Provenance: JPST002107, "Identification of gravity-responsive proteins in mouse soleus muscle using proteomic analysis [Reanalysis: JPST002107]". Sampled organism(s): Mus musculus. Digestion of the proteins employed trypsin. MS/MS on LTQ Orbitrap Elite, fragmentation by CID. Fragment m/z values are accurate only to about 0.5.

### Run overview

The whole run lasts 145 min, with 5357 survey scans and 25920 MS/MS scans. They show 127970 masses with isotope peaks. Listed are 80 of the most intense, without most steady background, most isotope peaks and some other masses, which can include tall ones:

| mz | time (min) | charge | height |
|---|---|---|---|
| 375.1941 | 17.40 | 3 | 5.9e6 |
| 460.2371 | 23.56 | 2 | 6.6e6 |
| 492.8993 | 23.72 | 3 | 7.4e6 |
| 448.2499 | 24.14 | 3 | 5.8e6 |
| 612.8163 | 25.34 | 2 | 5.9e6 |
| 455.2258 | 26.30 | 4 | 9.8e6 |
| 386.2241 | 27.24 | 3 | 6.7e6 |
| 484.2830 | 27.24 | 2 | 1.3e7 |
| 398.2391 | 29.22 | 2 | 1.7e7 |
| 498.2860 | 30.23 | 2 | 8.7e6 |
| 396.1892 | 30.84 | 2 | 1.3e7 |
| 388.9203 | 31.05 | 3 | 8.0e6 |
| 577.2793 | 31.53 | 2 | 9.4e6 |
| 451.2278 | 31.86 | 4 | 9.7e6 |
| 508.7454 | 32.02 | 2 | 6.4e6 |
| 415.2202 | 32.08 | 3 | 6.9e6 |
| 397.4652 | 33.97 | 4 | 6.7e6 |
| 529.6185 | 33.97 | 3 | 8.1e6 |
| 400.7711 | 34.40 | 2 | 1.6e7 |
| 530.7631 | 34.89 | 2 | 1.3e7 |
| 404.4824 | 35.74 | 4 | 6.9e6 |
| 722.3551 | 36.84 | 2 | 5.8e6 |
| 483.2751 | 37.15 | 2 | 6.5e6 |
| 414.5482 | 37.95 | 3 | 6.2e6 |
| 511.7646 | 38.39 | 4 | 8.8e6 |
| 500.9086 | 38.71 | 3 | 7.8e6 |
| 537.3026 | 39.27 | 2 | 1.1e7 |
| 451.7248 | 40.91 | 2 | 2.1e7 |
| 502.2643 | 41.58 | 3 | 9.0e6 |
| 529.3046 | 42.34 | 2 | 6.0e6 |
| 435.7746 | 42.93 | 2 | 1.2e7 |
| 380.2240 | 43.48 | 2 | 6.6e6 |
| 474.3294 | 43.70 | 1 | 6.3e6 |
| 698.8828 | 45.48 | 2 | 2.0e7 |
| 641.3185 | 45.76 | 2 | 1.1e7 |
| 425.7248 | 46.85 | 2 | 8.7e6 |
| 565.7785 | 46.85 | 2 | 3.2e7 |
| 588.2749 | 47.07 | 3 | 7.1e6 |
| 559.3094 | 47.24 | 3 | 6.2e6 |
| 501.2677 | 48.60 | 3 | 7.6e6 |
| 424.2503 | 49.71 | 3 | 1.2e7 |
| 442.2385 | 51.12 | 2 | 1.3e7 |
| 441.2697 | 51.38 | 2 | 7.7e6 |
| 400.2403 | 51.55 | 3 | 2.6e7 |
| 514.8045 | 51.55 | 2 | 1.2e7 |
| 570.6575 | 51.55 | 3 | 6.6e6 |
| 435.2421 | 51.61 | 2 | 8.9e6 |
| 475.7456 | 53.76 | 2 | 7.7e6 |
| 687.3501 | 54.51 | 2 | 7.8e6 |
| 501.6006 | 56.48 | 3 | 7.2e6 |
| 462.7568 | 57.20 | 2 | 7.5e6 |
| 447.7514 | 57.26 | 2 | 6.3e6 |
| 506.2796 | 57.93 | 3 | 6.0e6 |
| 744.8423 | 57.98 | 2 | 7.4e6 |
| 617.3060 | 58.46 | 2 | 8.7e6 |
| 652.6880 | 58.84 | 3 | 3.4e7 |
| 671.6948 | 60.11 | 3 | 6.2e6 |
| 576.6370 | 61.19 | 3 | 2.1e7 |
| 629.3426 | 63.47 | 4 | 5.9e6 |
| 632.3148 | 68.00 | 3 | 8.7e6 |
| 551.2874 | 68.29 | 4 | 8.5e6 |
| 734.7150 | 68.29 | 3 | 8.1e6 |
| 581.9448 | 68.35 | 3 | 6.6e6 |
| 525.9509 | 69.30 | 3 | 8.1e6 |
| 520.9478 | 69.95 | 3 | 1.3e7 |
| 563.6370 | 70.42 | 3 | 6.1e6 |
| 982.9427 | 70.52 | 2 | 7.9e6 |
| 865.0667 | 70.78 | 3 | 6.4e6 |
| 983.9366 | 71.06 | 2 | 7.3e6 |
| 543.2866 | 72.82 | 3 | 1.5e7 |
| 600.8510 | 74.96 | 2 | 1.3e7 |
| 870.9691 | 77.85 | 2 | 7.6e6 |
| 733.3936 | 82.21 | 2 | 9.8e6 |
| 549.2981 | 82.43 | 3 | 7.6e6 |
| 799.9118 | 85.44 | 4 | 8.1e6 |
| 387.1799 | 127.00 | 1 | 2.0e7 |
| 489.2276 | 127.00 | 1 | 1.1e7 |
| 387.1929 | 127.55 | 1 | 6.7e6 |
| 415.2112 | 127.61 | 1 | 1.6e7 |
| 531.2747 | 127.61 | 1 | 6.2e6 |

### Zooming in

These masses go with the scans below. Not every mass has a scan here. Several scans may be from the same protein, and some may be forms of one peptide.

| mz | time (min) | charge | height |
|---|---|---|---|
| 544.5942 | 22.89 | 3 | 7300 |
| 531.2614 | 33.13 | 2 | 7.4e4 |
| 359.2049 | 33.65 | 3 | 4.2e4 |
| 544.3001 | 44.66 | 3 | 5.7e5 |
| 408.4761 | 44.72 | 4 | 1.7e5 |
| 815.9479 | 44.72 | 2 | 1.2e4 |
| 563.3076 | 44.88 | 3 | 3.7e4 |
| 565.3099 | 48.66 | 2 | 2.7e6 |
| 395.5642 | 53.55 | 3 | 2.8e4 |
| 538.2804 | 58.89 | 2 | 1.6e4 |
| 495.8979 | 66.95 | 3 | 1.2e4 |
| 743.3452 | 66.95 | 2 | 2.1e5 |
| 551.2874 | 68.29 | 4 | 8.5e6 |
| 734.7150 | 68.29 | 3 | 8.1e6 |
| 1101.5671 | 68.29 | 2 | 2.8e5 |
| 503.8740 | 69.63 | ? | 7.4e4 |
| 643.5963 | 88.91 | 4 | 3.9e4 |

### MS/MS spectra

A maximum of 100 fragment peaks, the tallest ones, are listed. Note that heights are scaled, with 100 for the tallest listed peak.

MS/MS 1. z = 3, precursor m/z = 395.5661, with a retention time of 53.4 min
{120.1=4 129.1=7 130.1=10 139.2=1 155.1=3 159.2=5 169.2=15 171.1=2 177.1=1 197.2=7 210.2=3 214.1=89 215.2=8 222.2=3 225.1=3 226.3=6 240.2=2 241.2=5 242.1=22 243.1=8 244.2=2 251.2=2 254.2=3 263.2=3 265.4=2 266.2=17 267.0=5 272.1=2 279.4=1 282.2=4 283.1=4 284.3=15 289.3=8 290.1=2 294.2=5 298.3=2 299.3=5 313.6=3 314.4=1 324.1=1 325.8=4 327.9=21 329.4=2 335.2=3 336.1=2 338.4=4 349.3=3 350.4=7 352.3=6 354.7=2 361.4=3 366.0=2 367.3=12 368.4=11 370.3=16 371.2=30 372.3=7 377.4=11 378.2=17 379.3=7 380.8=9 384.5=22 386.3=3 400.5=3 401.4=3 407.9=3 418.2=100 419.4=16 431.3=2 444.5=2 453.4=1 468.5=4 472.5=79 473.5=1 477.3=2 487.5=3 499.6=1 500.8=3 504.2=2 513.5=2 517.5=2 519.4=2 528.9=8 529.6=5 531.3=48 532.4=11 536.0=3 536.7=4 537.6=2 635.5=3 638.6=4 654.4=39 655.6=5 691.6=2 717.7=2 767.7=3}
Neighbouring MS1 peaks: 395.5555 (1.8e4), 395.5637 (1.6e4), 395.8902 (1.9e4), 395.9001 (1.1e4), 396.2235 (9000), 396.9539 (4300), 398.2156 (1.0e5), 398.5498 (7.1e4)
Match: (+57.02)-ALQRQLKDR
Estimated probability: 90%
Source protein: Cullin-associated NEDD8-dissociated protein 2 (Cand2, Q6ZQ73)
Annotation: 418.2: y3 | 214.1: a2 | 472.5: y7 2+ | 531.3: y4 | 654.4: b5 | 242.1: b2 | 384.5: b6 2+ | 327.9: b5 2+ | 266.2: y4 2+ | 370.3: b3 | 532.4: y4 isotope | 528.9: y8 2+ | 129.1: b1 | 272.1: y2-H2O

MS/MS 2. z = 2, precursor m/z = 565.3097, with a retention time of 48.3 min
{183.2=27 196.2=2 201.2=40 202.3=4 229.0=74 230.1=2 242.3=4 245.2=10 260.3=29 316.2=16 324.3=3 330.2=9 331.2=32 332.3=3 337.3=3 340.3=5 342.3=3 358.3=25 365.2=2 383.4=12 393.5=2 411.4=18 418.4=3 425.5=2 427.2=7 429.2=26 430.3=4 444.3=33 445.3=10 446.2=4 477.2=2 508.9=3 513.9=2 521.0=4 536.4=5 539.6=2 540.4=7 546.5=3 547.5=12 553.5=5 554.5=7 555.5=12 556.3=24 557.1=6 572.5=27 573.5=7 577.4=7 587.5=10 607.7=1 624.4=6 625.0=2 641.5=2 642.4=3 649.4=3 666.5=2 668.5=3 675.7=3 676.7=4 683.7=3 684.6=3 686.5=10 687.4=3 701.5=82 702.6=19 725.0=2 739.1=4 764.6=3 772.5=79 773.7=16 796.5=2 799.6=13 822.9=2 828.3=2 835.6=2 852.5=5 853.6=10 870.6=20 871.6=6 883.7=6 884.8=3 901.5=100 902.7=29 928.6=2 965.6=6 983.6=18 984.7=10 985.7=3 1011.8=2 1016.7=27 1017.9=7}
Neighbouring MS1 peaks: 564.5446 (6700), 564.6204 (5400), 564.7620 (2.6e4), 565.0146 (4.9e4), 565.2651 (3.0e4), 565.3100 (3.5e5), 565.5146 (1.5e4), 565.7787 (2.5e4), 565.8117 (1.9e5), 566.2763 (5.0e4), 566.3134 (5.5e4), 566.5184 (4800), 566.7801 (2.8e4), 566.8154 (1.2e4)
Match: LDEAEQLALK
Estimated probability: 50%
Competing matches: LDEAEQIALK (50%)
I/L variants: identical fragment masses.
Source protein: Myosin-2 (Myh2, G3UW82) (or a close relative)
Annotation under the best match: 901.5: y8 | 701.5: y6 | 772.5: y7 | 229.0: b2 | 201.2: a2 | 444.3: y4 | 331.2: y3 | 260.3: y2 | 902.7: y8 isotope | 572.5: y5 | 1016.7: y9 | 429.2: b4 | 358.3: b3 | 556.3: precursor-H2O 2+ | 870.6: b8 | 702.6: y6 isotope | 411.4: b4-H2O | 983.6: b9 | 799.6: b7 | 555.5: y5-NH3 | 445.3: y4 isotope | 686.5: b6 | 984.7: b9 isotope | 330.2: a3 | 1017.9: y9 isotope | 554.5: y5-H2O | 573.5: y5 isotope | 871.6: b8 isotope | 965.6: b9-H2O | 852.5: b8-H2O | 430.3: b4 isotope | 242.3: y2-H2O | 687.4: b6 isotope

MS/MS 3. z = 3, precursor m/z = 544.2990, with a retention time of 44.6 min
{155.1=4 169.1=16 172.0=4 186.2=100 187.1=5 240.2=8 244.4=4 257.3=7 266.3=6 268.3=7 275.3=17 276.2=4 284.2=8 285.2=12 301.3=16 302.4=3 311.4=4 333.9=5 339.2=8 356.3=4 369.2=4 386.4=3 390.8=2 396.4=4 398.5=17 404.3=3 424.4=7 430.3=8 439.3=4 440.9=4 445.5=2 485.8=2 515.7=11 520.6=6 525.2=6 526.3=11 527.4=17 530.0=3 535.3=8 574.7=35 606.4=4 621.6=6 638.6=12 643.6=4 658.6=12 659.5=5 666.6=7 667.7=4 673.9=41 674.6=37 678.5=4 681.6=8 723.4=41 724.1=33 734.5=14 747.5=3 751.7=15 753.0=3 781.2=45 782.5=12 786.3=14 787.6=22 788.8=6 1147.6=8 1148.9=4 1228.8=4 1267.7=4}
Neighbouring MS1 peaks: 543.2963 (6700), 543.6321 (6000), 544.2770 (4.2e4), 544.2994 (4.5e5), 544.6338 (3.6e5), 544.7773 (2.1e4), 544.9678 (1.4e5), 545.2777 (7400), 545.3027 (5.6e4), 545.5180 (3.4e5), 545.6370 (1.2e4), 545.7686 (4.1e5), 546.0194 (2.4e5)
Match: ANVAKPGLVDDFEKK
Estimated probability: 99%
Source protein: ATP synthase peripheral stalk subunit d, mitochondrial (Atp5pd, Q9DCX2)
Annotation: 186.2: b2 | 723.4: y13 2+ | 673.9: y12 2+ | 574.7: y10 2+ | 275.3: y2 | 169.1: b2-NH3 | 751.7: b8 | 285.2: b3 | 638.6: y11 2+ or b7 | 1147.6: y10 | 339.2: b4-NH3 | 666.6: y5 | 268.3: b3-NH3 | 333.9: y5 2+ | 440.9: y7 2+ | 356.3: b4 | 386.4: y3-H2O | 404.3: y3

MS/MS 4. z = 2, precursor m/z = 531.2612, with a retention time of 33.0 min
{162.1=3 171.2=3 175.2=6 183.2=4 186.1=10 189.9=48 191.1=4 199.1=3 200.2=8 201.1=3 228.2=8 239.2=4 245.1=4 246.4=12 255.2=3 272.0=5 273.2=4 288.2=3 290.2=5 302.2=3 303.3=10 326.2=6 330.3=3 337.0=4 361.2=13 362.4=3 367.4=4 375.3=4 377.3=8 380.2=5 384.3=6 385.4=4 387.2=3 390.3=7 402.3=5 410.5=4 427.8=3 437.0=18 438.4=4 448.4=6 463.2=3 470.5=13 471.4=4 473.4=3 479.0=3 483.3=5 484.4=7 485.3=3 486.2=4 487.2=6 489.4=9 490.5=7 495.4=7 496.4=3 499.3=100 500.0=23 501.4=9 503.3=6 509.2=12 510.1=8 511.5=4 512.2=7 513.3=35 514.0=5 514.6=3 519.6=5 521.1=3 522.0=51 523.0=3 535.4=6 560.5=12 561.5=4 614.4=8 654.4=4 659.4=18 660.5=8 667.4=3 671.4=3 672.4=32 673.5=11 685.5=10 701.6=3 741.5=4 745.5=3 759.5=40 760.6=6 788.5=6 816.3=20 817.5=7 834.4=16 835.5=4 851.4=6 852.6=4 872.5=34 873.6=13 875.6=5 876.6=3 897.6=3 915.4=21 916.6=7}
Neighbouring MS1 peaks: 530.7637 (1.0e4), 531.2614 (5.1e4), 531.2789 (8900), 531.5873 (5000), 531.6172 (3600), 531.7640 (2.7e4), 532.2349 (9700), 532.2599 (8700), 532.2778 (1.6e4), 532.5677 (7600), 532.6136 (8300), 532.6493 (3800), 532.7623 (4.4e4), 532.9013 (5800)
Match: (+42.01)-M(+15.99)LSHSAMVK
Estimated probability: 99%
Source protein: Myozenin-2 (Myoz2, Q9JJW5)
Annotation: 522.0: precursor-H2O 2+ | 189.9: b1 | 759.5: y7 | 872.5: y8 | 672.4: y6 | 915.4: b8 | 816.3: b7 | 437.0: y8 2+ | 873.6: y8 isotope | 509.2: b4-H2O | 246.4: y2 | 673.5: y6 isotope | 303.3: b2 | 685.5: b6 | 228.2: y2-H2O | 377.3: y3 | 817.5: b7 isotope | 390.3: b3 | 760.6: y7 isotope | 448.4: y4 | 535.4: y5 | 654.4: y6-H2O | 667.4: b6-H2O | 162.1: a1

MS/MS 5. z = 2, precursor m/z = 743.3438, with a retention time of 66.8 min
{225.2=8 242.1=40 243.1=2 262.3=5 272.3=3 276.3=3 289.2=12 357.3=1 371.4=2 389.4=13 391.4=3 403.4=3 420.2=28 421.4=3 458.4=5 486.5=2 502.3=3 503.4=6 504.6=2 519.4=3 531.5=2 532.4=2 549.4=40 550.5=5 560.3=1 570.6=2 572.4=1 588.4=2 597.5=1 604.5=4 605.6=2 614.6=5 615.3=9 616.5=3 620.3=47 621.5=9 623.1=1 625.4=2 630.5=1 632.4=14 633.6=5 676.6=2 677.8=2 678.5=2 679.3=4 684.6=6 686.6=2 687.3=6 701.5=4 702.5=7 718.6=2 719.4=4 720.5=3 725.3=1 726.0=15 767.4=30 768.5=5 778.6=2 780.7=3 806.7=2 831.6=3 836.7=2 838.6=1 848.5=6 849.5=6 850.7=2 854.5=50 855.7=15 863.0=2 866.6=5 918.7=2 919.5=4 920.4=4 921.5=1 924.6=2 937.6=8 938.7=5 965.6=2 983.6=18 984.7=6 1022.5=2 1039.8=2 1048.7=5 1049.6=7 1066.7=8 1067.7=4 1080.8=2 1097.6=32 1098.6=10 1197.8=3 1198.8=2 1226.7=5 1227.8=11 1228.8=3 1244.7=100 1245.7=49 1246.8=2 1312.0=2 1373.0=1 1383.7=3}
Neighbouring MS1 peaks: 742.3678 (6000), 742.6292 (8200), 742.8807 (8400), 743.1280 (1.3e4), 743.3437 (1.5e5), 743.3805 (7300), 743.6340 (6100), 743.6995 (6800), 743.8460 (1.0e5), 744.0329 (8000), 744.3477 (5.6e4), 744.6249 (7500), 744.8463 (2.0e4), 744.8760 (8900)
Match: IQFNESFAEMNR
Estimated probability: 99%
Source protein: Cytochrome c oxidase subunit 4 isoform 1, mitochondrial (Cox4i1, P19783)
Annotation: 1244.7: y10 | 854.5: y7 | 1245.7: y10 isotope | 620.3: y5 | 242.1: b2 | 549.4: y4 | 1097.6: y9 | 767.4: y6 | 420.2: y3 | 983.6: y8 | 632.4: b5 | 389.4: b3 | 289.2: y2 | 1098.6: y9 isotope | 615.3: b5-NH3 | 225.2: b2-NH3 | 1066.7: b9 | 937.6: b8 | 1049.6: b9-NH3 | 849.5: b7-NH3 | 984.7: y8 isotope | 848.5: b7-H2O | 503.4: b4 | 768.5: y6 isotope | 550.5: y4 isotope | 1048.7: b9-H2O | 938.7: b8 isotope | 1226.7: y10-H2O | 866.6: b7 | 701.5: b6-H2O | 719.4: b6 | 1067.7: b9 isotope | 920.4: b8-NH3 | 919.5: b8-H2O | 604.5: a5 | 272.3: y2-NH3 | 616.5: b5-NH3 isotope | 421.4: y3 isotope | 403.4: y3-NH3 | 965.6: y8-H2O | 486.5: b4-NH3 | 371.4: b3-H2O | 532.4: y4-NH3 | 850.7: b7-NH3 isotope | 504.6: b4 isotope | 921.5: b8-NH3 isotope

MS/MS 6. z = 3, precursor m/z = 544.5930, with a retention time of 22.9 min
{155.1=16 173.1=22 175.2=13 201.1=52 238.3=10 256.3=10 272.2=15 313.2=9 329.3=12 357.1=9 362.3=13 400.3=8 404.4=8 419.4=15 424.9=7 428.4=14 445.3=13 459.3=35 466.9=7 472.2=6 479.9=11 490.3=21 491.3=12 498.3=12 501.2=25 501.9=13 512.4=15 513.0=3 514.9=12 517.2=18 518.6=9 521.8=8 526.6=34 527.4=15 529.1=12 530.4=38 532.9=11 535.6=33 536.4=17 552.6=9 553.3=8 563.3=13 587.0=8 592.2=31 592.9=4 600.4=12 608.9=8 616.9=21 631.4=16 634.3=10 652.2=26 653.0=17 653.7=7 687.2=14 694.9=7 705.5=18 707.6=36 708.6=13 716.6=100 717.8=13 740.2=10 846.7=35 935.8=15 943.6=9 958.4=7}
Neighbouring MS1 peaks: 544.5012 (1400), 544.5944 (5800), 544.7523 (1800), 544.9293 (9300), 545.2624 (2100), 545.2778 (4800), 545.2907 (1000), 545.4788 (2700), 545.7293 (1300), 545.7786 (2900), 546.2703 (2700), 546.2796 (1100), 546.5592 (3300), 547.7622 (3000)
Match: AEQAEADKK(+43.01)QAEDR
Estimated probability: 55%
Competing matches: AEQAEADK(+43.01)KQAEDR (30%)
The doubt is over which residue is modified.
Source protein: Tropomyosin beta chain (Tpm2, P58774)
Annotation under the best match: 716.6: y12 2+ | 201.1: b2 | 707.6: y12-H2O 2+ | 459.3: y7 2+ | 173.1: a2 | 490.3: y4 | 616.9: y10 2+ | 517.2: y8 2+ | 419.4: y3 | 272.2: y2-H2O | 175.2: y1 | 529.1: b5 | 600.4: b6 | 329.3: b3 | 552.6: y9 2+ | 400.3: b4

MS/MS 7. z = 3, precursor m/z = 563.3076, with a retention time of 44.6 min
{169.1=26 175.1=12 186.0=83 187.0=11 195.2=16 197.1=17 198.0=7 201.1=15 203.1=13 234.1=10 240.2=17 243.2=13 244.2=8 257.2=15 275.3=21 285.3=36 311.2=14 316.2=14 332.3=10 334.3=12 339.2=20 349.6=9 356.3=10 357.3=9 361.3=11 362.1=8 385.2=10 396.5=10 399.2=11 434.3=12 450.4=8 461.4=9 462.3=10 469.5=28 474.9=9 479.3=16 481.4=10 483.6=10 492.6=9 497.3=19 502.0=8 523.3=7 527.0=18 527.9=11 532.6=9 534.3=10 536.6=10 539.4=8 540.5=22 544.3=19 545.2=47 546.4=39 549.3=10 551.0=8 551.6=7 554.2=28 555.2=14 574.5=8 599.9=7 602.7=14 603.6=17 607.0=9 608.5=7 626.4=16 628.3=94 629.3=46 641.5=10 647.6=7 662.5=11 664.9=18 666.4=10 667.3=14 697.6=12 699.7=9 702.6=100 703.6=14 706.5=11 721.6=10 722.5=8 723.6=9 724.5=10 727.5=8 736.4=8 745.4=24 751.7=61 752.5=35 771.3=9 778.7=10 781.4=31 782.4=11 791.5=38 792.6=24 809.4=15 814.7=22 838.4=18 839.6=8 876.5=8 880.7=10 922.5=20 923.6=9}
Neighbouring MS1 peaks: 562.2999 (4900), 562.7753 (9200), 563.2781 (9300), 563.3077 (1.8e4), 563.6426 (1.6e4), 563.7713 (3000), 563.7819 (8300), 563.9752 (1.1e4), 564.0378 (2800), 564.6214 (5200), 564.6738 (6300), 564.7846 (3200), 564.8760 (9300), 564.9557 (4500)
Match: ANVAKPGLVDDFEK(+57.02)K
Estimated probability: 30%
Competing matches: ANVAKPGLVDDFE(+57.02)KK (20%); ANVAK(+57.02)PGLVDDFEKK (15%)
The doubt is over which residue is modified.
Source protein: ATP synthase peripheral stalk subunit d, mitochondrial (Atp5pd, Q9DCX2), if the peptide is right
Annotation under the best match: 702.6: y12 2+ | 186.0: b2 | 751.7: y13 2+ or b8 | 285.3: b3 | 469.5: y7 2+ | 838.4: y6 | 257.2: a3 | 667.3: y11 2+ | 332.3: y2 | 483.6: b10 2+ | 356.3: b4 | 461.4: y3 | 723.6: y5 | 839.6: y6 isotope | 608.5: y4

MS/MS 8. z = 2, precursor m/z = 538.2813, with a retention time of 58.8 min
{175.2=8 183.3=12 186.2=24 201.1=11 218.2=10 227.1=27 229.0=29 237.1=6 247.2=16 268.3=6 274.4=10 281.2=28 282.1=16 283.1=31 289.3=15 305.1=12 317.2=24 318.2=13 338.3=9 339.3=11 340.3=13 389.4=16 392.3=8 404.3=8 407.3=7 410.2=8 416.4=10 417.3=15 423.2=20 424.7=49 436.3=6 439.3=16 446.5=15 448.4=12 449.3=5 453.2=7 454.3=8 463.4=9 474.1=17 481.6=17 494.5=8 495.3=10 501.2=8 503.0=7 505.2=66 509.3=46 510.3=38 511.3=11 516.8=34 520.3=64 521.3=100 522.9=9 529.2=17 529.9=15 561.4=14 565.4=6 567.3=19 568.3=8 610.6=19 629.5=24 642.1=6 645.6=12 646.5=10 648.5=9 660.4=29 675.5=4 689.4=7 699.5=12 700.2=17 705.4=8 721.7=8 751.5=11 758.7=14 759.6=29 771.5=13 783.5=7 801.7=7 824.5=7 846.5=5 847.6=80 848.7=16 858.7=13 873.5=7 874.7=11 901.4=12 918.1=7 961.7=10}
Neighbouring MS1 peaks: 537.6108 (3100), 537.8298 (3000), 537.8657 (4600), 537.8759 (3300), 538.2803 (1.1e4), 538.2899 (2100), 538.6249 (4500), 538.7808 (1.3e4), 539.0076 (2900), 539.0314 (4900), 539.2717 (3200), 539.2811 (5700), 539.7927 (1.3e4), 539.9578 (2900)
Match: (+43.01)-ANPIQGFSAK
Estimated probability: 85%
Source protein: Cytochrome c oxidase subunit 4 isoform 1, mitochondrial (Cox4i1, P19783)
Annotation: 847.6: y8 | 424.7: y8 2+ | 509.3: y5 | 229.0: b2 | 567.3: b5 | 529.2: precursor-H2O 2+ | 848.7: y8 isotope | 439.3: b4 | 771.5: b7 | 305.1: y3 | 201.1: a2 or y2-NH3 | 961.7: y9 | 218.2: y2 | 568.3: b5 isotope

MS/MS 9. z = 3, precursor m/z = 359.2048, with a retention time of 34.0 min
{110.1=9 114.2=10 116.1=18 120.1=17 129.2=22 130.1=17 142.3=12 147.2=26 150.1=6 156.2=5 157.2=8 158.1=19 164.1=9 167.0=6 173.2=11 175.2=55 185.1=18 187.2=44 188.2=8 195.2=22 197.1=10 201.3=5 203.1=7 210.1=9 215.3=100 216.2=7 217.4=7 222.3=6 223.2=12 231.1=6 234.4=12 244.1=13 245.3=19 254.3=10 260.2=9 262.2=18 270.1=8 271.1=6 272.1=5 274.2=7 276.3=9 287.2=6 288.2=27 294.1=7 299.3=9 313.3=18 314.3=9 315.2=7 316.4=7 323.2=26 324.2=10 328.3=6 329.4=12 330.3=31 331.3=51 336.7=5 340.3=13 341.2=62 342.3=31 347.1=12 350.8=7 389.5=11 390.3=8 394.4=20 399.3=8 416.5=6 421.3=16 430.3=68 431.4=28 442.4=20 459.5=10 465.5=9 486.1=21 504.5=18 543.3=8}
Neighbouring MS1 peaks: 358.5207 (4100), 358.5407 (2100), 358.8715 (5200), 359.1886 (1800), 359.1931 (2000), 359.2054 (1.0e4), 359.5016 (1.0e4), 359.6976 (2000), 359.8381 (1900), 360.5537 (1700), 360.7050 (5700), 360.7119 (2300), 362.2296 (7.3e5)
Match: KDSVDTVAIK
Estimated probability: 80%
Competing matches: RSSVLDSRR (10%)
Different peptides fit this precursor.
Source protein: Transmembrane inner ear expressed protein (Tmie, Q8K467), if the peptide is right
Annotation under the best match: 430.3: b4 | 331.3: y3 | 147.2: y1 | 129.2: y1-H2O | 313.3: b3-H2O or y3-H2O | 244.1: b2 | 465.5: b9 2+ or y9-H2O 2+

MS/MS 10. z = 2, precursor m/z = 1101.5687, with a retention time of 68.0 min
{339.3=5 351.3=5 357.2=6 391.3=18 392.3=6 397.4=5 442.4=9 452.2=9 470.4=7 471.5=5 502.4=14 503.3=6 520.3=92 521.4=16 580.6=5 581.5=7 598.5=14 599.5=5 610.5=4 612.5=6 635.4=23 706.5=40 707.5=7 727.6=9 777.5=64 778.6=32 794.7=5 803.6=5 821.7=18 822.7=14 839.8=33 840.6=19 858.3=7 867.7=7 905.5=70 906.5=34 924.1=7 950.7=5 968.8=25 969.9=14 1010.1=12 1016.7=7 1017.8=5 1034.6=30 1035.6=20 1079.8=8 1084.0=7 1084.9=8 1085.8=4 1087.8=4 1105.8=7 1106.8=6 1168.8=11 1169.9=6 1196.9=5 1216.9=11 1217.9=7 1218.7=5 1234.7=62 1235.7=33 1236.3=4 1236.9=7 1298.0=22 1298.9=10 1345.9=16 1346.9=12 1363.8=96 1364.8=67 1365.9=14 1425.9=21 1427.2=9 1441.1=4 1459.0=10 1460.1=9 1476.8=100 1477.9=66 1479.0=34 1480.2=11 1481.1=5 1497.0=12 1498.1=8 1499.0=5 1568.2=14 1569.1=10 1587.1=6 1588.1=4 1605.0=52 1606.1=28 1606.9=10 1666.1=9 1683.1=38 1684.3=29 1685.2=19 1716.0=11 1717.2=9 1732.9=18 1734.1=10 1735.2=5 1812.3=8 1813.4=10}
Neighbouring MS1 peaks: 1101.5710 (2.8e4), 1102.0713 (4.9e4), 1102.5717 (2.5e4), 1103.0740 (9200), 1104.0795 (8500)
Match: LATALQKLEEAEKAADESER
Estimated probability: 99%
Source protein: Tropomyosin beta chain (Tpm2, P58774) (or a close relative)
Annotation: 1476.8: y13 | 1363.8: y12 | 520.3: y4 | 905.5: y8 | 1364.8: y12 isotope | 1477.9: y13 isotope | 777.5: y7 | 1234.7: y11 | 1605.0: y14 | 706.5: y6 | 1683.1: b16 | 906.5: y8 isotope | 839.8: b8 | 1235.7: y11 isotope | 778.6: y7 isotope | 1034.6: y9 | 1684.3: b16 isotope | 1606.1: y14 isotope | 968.8: b9 | 635.4: y5 | 1298.0: b12 | 1425.9: b13 | 1035.6: y9 isotope | 840.6: b8 isotope | 391.3: y3 | 1732.9: y15 | 821.7: b8-H2O | 521.4: y4 isotope | 598.5: b6 | 969.9: b9 isotope | 502.4: y4-H2O | 1497.0: b14 | 1168.8: b11 | 1716.0: y15-NH3 | 1734.1: y15 isotope | 1298.9: b12 isotope | 1717.2: y15-NH3 isotope | 1498.1: b14 isotope | 1079.8: b10-H2O | 1016.7: y9-H2O | 707.5: y6 isotope | 1105.8: y10 | 470.4: b5 | 581.5: b6-NH3 | 392.3: y3 isotope | 1169.9: b11 isotope | 580.6: b6-H2O | 339.3: b4-H2O | 599.5: b6 isotope | 1017.8: y9-H2O isotope | 950.7: b9-H2O | 1087.8: y10-H2O

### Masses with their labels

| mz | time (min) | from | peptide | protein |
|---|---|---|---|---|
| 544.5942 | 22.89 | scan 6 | AEQAEADKK(+43.01)QAEDR (site uncertain) | Tpm2 |
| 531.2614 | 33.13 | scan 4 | (+42.01)-M(+15.99)LSHSAMVK | Myoz2 |
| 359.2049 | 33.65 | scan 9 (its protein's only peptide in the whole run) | KDSVDTVAIK (uncertain) | Tmie, if the peptide is right (rests on one peptide) |
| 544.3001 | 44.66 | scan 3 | ANVAKPGLVDDFEKK | Atp5pd |
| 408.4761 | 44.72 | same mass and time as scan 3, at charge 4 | ANVAKPGLVDDFEKK | Atp5pd |
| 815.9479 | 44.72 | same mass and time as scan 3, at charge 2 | ANVAKPGLVDDFEKK | Atp5pd |
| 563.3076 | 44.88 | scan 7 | ANVAKPGLVDDFEK(+57.02)K (only a guess) | Atp5pd, if the peptide is right |
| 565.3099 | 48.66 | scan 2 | LDEAEQLALK (I or L uncertain) | Myh2 (or a close relative) |
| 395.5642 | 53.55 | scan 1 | (+57.02)-ALQRQLKDR | Cand2 |
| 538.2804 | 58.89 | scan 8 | (+43.01)-ANPIQGFSAK | Cox4i1 |
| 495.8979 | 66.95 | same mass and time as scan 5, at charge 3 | IQFNESFAEMNR | Cox4i1 |
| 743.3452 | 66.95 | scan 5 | IQFNESFAEMNR | Cox4i1 |
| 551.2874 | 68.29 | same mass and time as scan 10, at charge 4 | LATALQKLEEAEKAADESER | Tpm2 (or a close relative) |
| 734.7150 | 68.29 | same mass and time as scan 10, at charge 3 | LATALQKLEEAEKAADESER | Tpm2 (or a close relative) |
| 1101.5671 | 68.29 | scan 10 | LATALQKLEEAEKAADESER | Tpm2 (or a close relative) |
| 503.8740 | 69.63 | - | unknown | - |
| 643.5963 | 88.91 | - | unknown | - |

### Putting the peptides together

- Scans 5 and 8: 2 peptides of Cytochrome c oxidase subunit 4 isoform 1, mitochondrial (Cox4i1, P19783). These scans cover residues 84-95 and 150-159 of its 169 residues.
- Scans 6 and 10: 2 peptides of Tropomyosin beta chain (Tpm2, P58774). These scans cover residues 22-35 and 106-125 of its 284 residues. 1 of the peptides could also come from a close relative.